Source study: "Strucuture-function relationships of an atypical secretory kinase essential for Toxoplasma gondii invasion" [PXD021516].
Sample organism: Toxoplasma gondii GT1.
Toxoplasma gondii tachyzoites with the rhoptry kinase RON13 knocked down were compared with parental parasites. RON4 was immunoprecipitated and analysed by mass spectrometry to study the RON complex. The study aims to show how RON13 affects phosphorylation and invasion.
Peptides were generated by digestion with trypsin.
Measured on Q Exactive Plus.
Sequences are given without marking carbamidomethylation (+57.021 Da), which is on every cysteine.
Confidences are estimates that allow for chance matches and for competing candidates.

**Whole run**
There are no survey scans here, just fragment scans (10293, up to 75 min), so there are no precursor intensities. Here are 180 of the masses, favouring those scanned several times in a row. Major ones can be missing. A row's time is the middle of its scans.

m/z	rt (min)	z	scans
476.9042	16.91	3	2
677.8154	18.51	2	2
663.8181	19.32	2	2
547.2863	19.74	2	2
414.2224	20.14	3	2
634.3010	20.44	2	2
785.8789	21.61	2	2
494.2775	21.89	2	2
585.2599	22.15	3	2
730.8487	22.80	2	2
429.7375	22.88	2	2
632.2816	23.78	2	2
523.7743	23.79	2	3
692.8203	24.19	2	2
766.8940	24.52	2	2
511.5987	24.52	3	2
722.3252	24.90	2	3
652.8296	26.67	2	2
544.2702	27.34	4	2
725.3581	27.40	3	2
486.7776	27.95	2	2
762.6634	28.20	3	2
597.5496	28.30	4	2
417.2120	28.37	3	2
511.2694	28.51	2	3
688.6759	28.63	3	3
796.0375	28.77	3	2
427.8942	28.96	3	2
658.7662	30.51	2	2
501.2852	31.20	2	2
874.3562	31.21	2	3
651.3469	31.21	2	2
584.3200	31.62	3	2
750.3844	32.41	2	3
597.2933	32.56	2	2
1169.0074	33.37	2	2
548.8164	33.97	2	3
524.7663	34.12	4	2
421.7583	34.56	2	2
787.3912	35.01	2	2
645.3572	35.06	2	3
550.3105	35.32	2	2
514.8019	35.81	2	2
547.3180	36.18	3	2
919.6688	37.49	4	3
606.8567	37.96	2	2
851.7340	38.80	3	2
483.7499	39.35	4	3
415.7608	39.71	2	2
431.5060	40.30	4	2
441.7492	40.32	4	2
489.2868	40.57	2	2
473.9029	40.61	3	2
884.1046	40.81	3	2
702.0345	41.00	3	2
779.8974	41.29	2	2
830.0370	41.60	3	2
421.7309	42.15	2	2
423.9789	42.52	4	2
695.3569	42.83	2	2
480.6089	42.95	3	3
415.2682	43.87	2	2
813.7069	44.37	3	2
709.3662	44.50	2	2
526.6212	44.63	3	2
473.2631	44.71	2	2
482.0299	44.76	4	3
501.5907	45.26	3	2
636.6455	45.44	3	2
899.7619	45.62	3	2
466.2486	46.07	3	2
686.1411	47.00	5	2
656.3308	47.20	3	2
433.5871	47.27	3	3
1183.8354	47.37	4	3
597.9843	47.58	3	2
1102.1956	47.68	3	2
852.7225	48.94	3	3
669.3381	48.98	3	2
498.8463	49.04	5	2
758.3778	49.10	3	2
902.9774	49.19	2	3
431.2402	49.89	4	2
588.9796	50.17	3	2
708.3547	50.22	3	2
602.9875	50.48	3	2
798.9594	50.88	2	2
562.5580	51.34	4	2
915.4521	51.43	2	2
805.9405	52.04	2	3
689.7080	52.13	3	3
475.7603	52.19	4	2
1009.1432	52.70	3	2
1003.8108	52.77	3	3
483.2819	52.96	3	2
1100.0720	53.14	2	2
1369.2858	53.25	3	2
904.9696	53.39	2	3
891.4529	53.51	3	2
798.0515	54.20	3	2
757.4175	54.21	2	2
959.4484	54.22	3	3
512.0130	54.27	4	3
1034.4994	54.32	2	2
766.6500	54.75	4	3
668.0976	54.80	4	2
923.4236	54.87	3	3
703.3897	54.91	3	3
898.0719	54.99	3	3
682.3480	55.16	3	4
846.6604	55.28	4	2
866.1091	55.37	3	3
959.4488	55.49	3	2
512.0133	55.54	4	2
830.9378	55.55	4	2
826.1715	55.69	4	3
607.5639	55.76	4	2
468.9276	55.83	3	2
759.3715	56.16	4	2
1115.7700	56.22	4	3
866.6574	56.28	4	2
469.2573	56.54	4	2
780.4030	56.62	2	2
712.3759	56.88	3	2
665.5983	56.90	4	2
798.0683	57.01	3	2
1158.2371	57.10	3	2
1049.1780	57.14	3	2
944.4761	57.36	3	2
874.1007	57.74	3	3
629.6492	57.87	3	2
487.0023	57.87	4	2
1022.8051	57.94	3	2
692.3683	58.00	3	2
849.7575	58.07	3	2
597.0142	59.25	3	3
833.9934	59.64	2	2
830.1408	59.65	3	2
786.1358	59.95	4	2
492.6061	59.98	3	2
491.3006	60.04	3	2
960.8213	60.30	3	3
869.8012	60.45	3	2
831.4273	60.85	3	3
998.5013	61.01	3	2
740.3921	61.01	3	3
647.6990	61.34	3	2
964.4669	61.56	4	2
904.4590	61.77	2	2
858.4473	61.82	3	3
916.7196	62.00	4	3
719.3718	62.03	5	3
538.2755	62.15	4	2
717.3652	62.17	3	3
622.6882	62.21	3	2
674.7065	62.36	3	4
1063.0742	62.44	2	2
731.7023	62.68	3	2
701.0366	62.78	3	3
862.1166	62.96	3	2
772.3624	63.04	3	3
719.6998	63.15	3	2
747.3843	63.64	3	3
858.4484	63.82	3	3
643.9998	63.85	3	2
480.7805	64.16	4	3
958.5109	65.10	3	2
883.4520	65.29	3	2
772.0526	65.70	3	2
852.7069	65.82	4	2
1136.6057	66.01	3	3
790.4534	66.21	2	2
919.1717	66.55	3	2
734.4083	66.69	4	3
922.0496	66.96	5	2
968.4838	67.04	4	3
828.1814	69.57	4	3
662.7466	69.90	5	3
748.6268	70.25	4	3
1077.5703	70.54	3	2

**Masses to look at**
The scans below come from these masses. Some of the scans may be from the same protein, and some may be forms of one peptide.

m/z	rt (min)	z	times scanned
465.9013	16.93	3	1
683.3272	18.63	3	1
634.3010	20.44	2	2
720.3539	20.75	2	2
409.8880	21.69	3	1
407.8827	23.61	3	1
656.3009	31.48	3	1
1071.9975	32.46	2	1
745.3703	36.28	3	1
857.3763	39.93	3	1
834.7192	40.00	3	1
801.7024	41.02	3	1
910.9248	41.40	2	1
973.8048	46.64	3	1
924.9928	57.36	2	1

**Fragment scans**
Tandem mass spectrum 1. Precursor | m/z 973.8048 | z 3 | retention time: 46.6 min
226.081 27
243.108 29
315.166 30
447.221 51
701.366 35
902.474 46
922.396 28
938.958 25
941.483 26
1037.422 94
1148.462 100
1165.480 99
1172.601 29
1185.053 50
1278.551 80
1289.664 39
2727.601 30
ID: VITQQMGPGFIVQNQIQDDTCVDQGK, highly likely
Peak assignments: y4+ 447.221; y8+ 922.396; y9+ 1037.422; y10+ 1165.480; b6+ 701.366; y3-NH3+ 315.166; y10-NH3+ 1148.462; internal-QN 243.108

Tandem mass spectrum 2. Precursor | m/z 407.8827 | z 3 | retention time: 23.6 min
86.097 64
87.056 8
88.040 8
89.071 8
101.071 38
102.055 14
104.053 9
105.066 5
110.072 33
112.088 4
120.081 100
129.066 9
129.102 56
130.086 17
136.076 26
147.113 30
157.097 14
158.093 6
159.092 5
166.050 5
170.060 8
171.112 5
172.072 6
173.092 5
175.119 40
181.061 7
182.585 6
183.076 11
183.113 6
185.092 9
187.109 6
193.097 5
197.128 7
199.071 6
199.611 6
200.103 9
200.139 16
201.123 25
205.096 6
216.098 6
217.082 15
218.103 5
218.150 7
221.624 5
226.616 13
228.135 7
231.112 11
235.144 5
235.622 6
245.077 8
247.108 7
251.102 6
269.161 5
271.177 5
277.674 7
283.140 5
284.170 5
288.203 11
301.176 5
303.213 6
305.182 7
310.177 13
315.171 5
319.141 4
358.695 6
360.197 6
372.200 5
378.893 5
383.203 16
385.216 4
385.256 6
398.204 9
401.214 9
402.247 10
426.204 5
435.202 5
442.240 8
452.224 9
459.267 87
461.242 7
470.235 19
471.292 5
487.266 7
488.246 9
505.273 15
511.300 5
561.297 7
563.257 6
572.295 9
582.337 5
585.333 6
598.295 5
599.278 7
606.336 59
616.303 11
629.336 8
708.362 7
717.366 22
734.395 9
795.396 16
ID: KGNTSQFGNLR, almost certain
Peak assignments: y1+ 175.119; y2+ 288.203; y3+ 402.247; y4+ 459.267; y5+ 606.336; y6+ 734.395; b4+ 401.214; b5+ 488.246; b6+ 616.303; y1-NH3+ 158.093; y2-NH3+ 271.177; y3-NH3+ 385.216; y4-NH3+ 442.240; y4-NH3++ 221.624; y6-NH3+ 717.366; b3-NH3+ 283.140; b4-H2O+ 383.203; b5-H2O+ 470.235; b5-H2O++ 235.622; b6-H2O+ 598.295; b6-NH3+ 599.278; internal-GN 172.072; internal-NL-CO 200.139; internal-FG 205.096; internal-NT 216.098; internal-NL 228.135; internal-FGN 319.141; imm. L/I 86.097; imm. N 87.056; imm. Q 101.071; imm. R-NH3 112.088; imm. F 120.081

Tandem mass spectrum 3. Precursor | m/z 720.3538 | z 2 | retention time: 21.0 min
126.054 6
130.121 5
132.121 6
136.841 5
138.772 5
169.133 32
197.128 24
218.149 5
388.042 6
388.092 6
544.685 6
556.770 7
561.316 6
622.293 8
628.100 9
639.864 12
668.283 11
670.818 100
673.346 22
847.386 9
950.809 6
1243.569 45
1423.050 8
ID: VPPETQDPETQAK, highly likely
Peak assignments: y2+ 218.149; y6+ 673.346; y11+ 1243.569; y11++ 622.293; y12++ 670.818; b2+ 197.128; b8-NH3+ 847.386; a2+ 169.133; internal-PPETQD 668.283

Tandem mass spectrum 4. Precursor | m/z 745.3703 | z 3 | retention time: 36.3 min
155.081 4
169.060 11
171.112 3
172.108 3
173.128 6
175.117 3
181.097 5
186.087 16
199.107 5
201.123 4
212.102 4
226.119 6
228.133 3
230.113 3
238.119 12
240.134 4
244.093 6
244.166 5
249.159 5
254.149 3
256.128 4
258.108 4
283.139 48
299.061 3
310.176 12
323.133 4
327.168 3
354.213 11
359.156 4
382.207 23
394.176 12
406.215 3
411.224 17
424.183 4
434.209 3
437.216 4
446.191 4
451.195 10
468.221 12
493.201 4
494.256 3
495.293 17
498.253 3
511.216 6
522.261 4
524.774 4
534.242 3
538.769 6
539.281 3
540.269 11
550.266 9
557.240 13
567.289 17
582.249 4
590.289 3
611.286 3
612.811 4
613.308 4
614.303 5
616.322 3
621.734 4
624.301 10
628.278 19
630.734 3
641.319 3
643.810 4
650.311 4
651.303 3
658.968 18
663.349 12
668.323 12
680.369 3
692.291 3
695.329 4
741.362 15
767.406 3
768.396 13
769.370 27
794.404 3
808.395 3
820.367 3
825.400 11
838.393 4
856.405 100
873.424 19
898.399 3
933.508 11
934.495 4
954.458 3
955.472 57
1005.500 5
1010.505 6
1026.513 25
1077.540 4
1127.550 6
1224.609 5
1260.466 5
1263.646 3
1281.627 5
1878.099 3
ID: ANPGQVLSGEGPTAVSTQETYK, almost certain
Peak assignments: y2+ 310.176; y3+ 411.224; y4+ 540.269; y5+ 668.323; y6+ 769.370; y7+ 856.405; y8+ 955.472; y9+ 1026.513; y10+ 1127.550; y11+ 1224.609; y11++ 612.811; y12+ 1281.627; y12++ 641.319; b2+ 186.087; b3+ 283.139; b5+ 468.221; b6+ 567.289; b7+ 680.369; b8+ 767.406; y4-H2O+ 522.261; y5-H2O+ 650.311; y5-NH3+ 651.303; y7-H2O+ 838.393; y16-H2O++ 825.400; b2-NH3+ 169.060; b4-NH3+ 323.133; b5-NH3+ 451.195; b6-NH3+ 550.266; b7-NH3+ 663.349; internal-PG 155.081; internal-AV 171.112; internal-LS-CO 173.128; internal-PT-H2O 181.097; internal-PT 199.107; internal-LS 201.123; internal-NP 212.102; internal-QV 228.133; internal-TQ 230.113; internal-GPT-H2O 238.119; internal-GEG 244.093; internal-GPT 256.128; internal-QE 258.108; internal-GPTA 327.168; internal-TQE 359.156; internal-PGQV 382.207; internal-STQE 446.191; internal-PGQVL 495.293; y11++ M+1 613.308

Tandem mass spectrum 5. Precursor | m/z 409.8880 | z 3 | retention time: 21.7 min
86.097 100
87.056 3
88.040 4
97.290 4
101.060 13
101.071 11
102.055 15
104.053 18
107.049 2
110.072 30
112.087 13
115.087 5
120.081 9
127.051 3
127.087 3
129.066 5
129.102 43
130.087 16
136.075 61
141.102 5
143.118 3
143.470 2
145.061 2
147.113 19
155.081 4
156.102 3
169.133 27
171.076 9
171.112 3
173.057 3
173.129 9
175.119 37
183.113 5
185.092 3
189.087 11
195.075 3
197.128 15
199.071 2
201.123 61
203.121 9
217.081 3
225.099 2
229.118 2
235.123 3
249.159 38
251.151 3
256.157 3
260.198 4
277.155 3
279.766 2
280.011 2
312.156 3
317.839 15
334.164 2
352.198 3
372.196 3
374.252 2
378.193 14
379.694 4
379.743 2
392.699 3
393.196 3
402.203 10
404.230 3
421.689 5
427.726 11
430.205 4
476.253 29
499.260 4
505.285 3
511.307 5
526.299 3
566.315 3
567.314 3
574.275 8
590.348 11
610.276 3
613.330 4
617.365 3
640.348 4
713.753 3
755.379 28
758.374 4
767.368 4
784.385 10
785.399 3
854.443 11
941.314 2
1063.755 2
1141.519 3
ID: LYPVDEHAKR, almost certain
Peak assignments: y1+ 175.119; y3+ 374.252; y4+ 511.307; y4++ 256.157; y5+ 640.348; y6+ 755.379; y6++ 378.193; y7+ 854.443; y7++ 427.726; y8++ 476.253; y8+++ 317.839; b2+ 277.155; a2+ 249.159; internal-PV-CO 169.133; internal-PV 197.128; internal-PVD 312.156; imm. L/I 86.097; imm. D 88.040; imm. E 102.055; imm. H 110.072; imm. R-NH3 112.087; imm. Y 136.075

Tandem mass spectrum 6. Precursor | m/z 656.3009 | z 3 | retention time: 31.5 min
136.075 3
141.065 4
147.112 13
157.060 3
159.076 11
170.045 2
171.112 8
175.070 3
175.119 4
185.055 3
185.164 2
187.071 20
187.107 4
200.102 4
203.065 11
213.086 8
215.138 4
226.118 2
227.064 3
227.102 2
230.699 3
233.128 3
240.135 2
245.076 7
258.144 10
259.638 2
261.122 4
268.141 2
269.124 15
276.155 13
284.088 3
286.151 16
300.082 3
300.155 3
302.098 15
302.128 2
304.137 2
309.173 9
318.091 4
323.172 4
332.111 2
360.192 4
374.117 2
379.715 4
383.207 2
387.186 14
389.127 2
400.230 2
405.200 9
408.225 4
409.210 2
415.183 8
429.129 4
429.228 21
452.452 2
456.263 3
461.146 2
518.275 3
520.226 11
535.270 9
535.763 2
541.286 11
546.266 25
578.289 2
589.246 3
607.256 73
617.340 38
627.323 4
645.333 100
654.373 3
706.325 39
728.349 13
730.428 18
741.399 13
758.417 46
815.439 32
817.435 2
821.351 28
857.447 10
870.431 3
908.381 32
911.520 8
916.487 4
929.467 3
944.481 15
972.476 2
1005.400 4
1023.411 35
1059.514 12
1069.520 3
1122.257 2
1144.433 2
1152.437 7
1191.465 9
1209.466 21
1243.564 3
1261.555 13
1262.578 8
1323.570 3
ID: ERPYVLGEDSDVSDEEK, almost certain
Peak assignments: y1+ 147.112; y2+ 276.155; y3+ 405.200; y4+ 520.226; y5+ 607.256; y6+ 706.325; y7+ 821.351; y8+ 908.381; y9+ 1023.411; y10+ 1152.437; y11+ 1209.466; b2+ 286.151; b3+ 383.207; b4+ 546.266; b5+ 645.333; b5++ 323.172; b6+ 758.417; b6++ 379.715; b7+ 815.439; b7++ 408.225; b8+ 944.481; b9+ 1059.514; b11+ 1261.555; y2-H2O+ 258.144; y3-H2O+ 387.186; y5-H2O+ 589.246; y9-H2O+ 1005.400; y11-H2O+ 1191.465; b2-H2O+ 268.141; b2-NH3+ 269.124; b5-H2O+ 627.323; b6-NH3+ 741.399; b11-H2O+ 1243.564; a4+ 518.275; a5+ 617.340; a6+ 730.428; a8+ 916.487; internal-GE-CO 159.076; internal-LG 171.112; internal-DS-CO 175.070; internal-DS-H2O 185.055; internal-GE 187.071; internal-VS 187.107; internal-DS 203.065; internal-ED-H2O 227.064; internal-PY-CO 233.128; internal-ED 245.076; internal-PY 261.122; internal-GED-H2O 284.088; internal-DSD-H2O 300.082; internal-LGE 300.155; internal-GED 302.098; internal-DSD 318.091; internal-EDS 332.111; internal-PYV 360.192; internal-DEE 374.117; internal-GEDS 389.127; internal-LGED 415.183; imm. Y 136.075

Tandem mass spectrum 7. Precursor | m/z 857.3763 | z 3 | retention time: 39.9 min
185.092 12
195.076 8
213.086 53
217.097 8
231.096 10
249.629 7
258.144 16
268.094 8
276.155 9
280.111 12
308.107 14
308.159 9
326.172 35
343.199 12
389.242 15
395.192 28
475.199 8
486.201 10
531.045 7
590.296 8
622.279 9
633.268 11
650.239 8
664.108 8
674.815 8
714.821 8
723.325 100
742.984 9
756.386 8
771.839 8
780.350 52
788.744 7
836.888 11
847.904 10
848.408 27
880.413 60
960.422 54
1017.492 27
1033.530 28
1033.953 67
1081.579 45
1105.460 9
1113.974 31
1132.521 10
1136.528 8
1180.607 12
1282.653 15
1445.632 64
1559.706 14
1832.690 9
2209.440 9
ID: ETLCFCSLNPSEDQNRDDLEK, almost certain
Peak assignments: y2+ 276.155; y3+ 389.242; y8+ 1017.492; y9+ 1132.521; y11++ 674.815; y12+ 1445.632; y12++ 723.325; y13+ 1559.706; y13++ 780.350; y14++ 836.888; y15++ 880.413; y16++ 960.422; y17++ 1033.953; y18++ 1113.974; y18+++ 742.984; b2+ 231.096; y2-H2O+ 258.144; y10-H2O++ 622.279; y12-NH3++ 714.821; y13-NH3++ 771.839; y18-NH3++ 1105.460; b2-H2O+ 213.086; b3-H2O+ 326.172; b4-H2O+ 486.201; b5-H2O+ 633.268; internal-PS 185.092; internal-CF-CO 280.111; internal-CF 308.107; internal-CSLN 475.199

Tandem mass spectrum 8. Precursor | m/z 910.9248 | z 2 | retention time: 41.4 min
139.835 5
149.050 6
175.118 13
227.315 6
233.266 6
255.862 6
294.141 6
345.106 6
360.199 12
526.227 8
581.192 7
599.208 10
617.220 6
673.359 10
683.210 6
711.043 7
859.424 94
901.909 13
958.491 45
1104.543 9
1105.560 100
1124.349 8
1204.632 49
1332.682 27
ID: GDGDGSGAVFVGEEAIANR, almost certain
Peak assignments: y1+ 175.118; y3+ 360.199; y6+ 673.359; y8+ 859.424; y9+ 958.491; y10+ 1105.560; y11+ 1204.632; y13+ 1332.682; b4+ 345.106; b8+ 617.220; b8-H2O+ 599.208; precursor-H2O++ 901.909

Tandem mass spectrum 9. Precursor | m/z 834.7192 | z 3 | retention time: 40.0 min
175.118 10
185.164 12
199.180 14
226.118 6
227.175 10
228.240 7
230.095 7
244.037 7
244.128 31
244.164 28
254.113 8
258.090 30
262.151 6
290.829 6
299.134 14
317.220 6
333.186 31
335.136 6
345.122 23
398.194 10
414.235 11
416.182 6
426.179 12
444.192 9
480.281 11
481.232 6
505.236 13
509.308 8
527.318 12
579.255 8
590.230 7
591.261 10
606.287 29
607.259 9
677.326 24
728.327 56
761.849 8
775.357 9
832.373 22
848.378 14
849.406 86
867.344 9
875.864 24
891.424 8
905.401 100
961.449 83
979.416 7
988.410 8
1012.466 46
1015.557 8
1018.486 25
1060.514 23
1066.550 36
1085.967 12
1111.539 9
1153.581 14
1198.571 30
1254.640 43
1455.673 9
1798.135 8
ID: SGVLGLGPAPNSNCCLGGNATGDASR, almost certain
Peak assignments: y1+ 175.118; y2+ 262.151; y3+ 333.186; y5+ 505.236; y6+ 606.287; y7+ 677.326; y9+ 848.378; y10+ 905.401; y11+ 1018.486; y17++ 875.864; y20++ 988.410; b3+ 244.128; b5+ 414.235; b6+ 527.318; y9-NH3++ 416.182; y17-NH3++ 867.344; y20-H2O++ 979.416; b3-H2O+ 226.118; b6-H2O+ 509.308; internal-PNS 299.134

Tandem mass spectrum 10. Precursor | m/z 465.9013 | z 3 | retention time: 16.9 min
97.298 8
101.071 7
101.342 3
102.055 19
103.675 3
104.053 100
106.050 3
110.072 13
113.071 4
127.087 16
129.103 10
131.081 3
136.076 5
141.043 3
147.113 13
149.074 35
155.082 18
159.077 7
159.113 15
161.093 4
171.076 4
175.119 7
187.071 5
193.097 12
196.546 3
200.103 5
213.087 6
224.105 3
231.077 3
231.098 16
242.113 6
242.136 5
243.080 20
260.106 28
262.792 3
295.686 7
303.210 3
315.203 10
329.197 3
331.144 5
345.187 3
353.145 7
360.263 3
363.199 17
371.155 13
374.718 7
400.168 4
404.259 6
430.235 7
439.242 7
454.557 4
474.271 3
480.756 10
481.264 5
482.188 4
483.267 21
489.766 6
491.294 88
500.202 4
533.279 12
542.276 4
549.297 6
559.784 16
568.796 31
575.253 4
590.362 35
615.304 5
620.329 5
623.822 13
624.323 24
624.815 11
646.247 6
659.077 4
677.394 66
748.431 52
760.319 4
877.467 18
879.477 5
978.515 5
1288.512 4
ID: MQASTEASVSTRK, almost certain
Peak assignments: y1+ 147.113; y2+ 303.210; y3+ 404.259; y4+ 491.294; y5+ 590.362; y5++ 295.686; y6+ 677.394; y7+ 748.431; y7++ 374.718; y8+ 877.467; y8++ 439.242; y9+ 978.515; y9++ 489.766; y10++ 533.279; y11++ 568.796; b2+ 260.106; b3+ 331.144; y1-H2O+ 129.103; y4-NH3+ 474.271; y8-H2O++ 430.235; y9-H2O++ 480.756; y11-H2O++ 559.784; y12-H2O++ 623.822; y12-NH3++ 624.323; b2-NH3+ 243.080; b4-H2O+ 400.168; internal-AS-CO 131.081; internal-AS 159.077; internal-QA 200.103; internal-TE-H2O 213.087; internal-TE 231.098; internal-STR 345.187; imm. Q 101.071; imm. E 102.055; imm. M 104.053

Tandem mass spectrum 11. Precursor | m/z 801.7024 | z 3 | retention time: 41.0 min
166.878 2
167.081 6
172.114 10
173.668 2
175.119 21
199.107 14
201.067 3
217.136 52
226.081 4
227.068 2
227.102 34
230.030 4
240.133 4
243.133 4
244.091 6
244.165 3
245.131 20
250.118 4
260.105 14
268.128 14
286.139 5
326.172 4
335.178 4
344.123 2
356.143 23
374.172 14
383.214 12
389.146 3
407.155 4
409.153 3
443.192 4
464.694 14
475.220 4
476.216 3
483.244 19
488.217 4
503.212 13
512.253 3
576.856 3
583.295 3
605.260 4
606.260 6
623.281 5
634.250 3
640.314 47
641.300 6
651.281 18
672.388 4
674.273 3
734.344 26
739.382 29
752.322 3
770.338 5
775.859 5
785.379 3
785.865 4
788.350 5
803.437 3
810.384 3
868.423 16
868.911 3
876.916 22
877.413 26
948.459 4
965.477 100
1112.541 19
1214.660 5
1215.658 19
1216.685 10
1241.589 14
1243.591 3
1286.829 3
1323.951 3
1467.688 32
ID: MLENYPSTPEEFPEVGAEAHR, almost certain
Peak assignments: y1+ 175.119; y3+ 383.214; y4+ 512.253; y5+ 583.295; y6+ 640.314; y7+ 739.382; y8+ 868.423; y9+ 965.477; y9++ 483.244; y10+ 1112.541; y11+ 1241.589; y13+ 1467.688; y13++ 734.344; y16++ 876.916; b2+ 245.131; b3+ 374.172; b4+ 488.217; b5+ 651.281; y6-NH3+ 623.281; y9-NH3+ 948.459; y14-H2O++ 775.859; b5-NH3+ 634.250; a2+ 217.136; internal-TP 199.107; internal-EN-H2O 226.081; internal-PE 227.102; internal-LE 243.133; internal-EN 244.091; internal-PST-H2O 268.128; internal-PST 286.139; internal-PEV 326.172; internal-PEE 356.143; internal-ENY-H2O 389.146; internal-ENY 407.155; internal-PEEF 503.212; y16++ M+1 877.413

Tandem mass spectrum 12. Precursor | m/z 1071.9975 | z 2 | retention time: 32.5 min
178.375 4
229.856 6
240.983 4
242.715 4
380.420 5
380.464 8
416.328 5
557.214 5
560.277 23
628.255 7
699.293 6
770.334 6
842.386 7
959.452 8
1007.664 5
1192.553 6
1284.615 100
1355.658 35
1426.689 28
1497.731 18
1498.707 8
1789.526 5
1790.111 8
ID: ETATGDAAAAPVEAAAADQGEAR, highly likely
Peak assignments: y5+ 560.277; y10+ 959.452; y13+ 1284.615; y14+ 1355.658; y15+ 1426.689; y16+ 1497.731; b6-H2O+ 557.214; b7-H2O+ 628.255; b8-H2O+ 699.293; b9-H2O+ 770.334

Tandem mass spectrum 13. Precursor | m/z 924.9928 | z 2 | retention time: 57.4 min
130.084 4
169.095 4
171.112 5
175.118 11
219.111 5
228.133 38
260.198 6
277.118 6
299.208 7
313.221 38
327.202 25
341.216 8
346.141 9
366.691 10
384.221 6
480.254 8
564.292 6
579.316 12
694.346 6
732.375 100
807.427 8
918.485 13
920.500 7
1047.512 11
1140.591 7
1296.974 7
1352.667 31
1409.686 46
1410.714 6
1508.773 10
ID: IGGIVGPDGYILDFGDIK, almost certain
Peak assignments: y2+ 260.198; y5+ 579.316; y6+ 694.346; y7+ 807.427; y8+ 920.500; y10+ 1140.591; y12+ 1352.667; y13+ 1409.686; y14+ 1508.773; b2+ 171.112; b3+ 228.133; b4+ 341.216; y1-NH3+ 130.084; a4+ 313.221; internal-GGIV 327.202

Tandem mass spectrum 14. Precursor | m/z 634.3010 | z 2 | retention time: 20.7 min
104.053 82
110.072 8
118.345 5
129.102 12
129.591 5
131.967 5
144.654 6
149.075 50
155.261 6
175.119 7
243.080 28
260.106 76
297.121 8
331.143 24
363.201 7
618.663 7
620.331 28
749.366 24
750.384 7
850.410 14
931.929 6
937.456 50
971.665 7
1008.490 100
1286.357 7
Compared with scan 10, this peptide measures about 128.09 Da lighter. The peaks in common include that scan's b2+ and b3+. Shifted by that mass: that scan's y2+ to 175.119 (y1+ here), y4+ to 363.201 (y3+ here), y7+ to 620.331 (y6+ here), y8+ to 749.366 (y7+ here), y9+ to 850.410 (y8+ here).
ID: MQASTEASVSTR, almost certain
Peak assignments: y1+ 175.119; y3+ 363.201; y6+ 620.331; y7+ 749.366; y8+ 850.410; y9+ 937.456; y10+ 1008.490; b2+ 260.106; b3+ 331.143; b2-NH3+ 243.080; imm. M 104.053

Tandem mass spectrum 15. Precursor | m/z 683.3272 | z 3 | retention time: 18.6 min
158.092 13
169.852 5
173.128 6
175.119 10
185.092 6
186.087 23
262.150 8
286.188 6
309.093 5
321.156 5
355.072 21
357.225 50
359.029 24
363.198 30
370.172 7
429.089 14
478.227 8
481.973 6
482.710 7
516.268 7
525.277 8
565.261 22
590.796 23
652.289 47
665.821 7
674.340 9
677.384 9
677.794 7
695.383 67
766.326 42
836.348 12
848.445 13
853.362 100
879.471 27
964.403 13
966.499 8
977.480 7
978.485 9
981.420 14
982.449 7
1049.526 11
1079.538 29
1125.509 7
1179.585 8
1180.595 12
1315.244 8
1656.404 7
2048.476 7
ID: SLRPGPSPSSTQSNSSDTSR, almost certain
Peak assignments: y1+ 175.119; y2+ 262.150; y3+ 363.198; y4+ 478.227; y5+ 565.261; y6+ 652.289; y7+ 766.326; y8+ 853.362; y9+ 981.420; b3+ 357.225; b7+ 695.383; b9+ 879.471; b10+ 966.499; y1-NH3+ 158.092; y8-NH3+ 836.348; y9-NH3+ 964.403; y9-NH3++ 482.710; b7-H2O+ 677.384; b11-H2O+ 1049.526; b11-H2O++ 525.277; a2+ 173.128; internal-PS 185.092

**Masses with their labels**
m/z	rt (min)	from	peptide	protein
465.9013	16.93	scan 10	MQASTEASVSTRK	Transmembrane protein (A0A125YZ87)
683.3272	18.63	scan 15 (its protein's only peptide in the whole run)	SLRPGPSPSSTQSNSSDTSR	Smg-4/UPF3 family protein (S7UM29) (rests on one peptide)
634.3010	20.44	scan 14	MQASTEASVSTR	Transmembrane protein (A0A125YZ87)
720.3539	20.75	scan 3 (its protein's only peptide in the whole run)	VPPETQDPETQAK	Uncharacterized protein (A0A125YLH9) (rests on one peptide)
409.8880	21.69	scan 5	LYPVDEHAKR	S1/P1 nuclease (S7UNX2)
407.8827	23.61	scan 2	KGNTSQFGNLR	Putative DnaJ protein (S7W7H7)
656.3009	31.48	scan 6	ERPYVLGEDSDVSDEEK	holo-[acyl-carrier-protein] synthase (A0A125YH67)
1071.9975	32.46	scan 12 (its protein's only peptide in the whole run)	ETATGDAAAAPVEAAAADQGEAR	START-2 domain protein (S7W2M0) (rests on one peptide)
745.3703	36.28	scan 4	ANPGQVLSGEGPTAVSTQETYK	holo-[acyl-carrier-protein] synthase (A0A125YH67)
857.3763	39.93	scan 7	ETLCFCSLNPSEDQNRDDLEK	Actin like protein ALP1 (A0A125YSC0)
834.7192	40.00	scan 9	SGVLGLGPAPNSNCCLGGNATGDASR	6-pyruvoyltetrahydropterin synthase (A0A125YHD8)
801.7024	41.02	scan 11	MLENYPSTPEEFPEVGAEAHR	S1/P1 nuclease (S7UNX2)
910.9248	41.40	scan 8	GDGDGSGAVFVGEEAIANR	Actin like protein ALP1 (A0A125YSC0)
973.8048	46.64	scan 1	VITQQMGPGFIVQNQIQDDTCVDQGK	Putative DnaJ protein (S7W7H7)
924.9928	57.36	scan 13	IGGIVGPDGYILDFGDIK	6-pyruvoyltetrahydropterin synthase (A0A125YHD8)

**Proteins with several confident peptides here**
- Scans 1 and 2: 2 peptides of Putative DnaJ protein (TGGT1_258390, S7W7H7). These scans cover residues 204-229 and 351-361 of its 397 residues.
- Scans 4 and 6: 2 peptides of holo-[acyl-carrier-protein] synthase (TGGT1_214440, A0A125YH67). These scans cover residues 197-213 and 284-305 of its 437 residues.
- Scans 5 and 11: 2 peptides of S1/P1 nuclease (TGGT1_285180, S7UNX2). These scans cover residues 314-334 and 377-386 of its 632 residues.
- Scans 7 and 8: 2 peptides of Actin like protein ALP1 (TGGT1_219280, A0A125YSC0). These scans cover residues 70-88 and 239-259 of its 414 residues.
- Scans 9 and 13: 2 peptides of 6-pyruvoyltetrahydropterin synthase (TGGT1_305800, A0A125YHD8). These scans cover residues 240-265 and 353-370 of its 475 residues.
- Scans 10 and 14: 2 peptides of Transmembrane protein (TGGT1_216180, A0A125YZ87). These scans cover residues 133-145 of its 147 residues.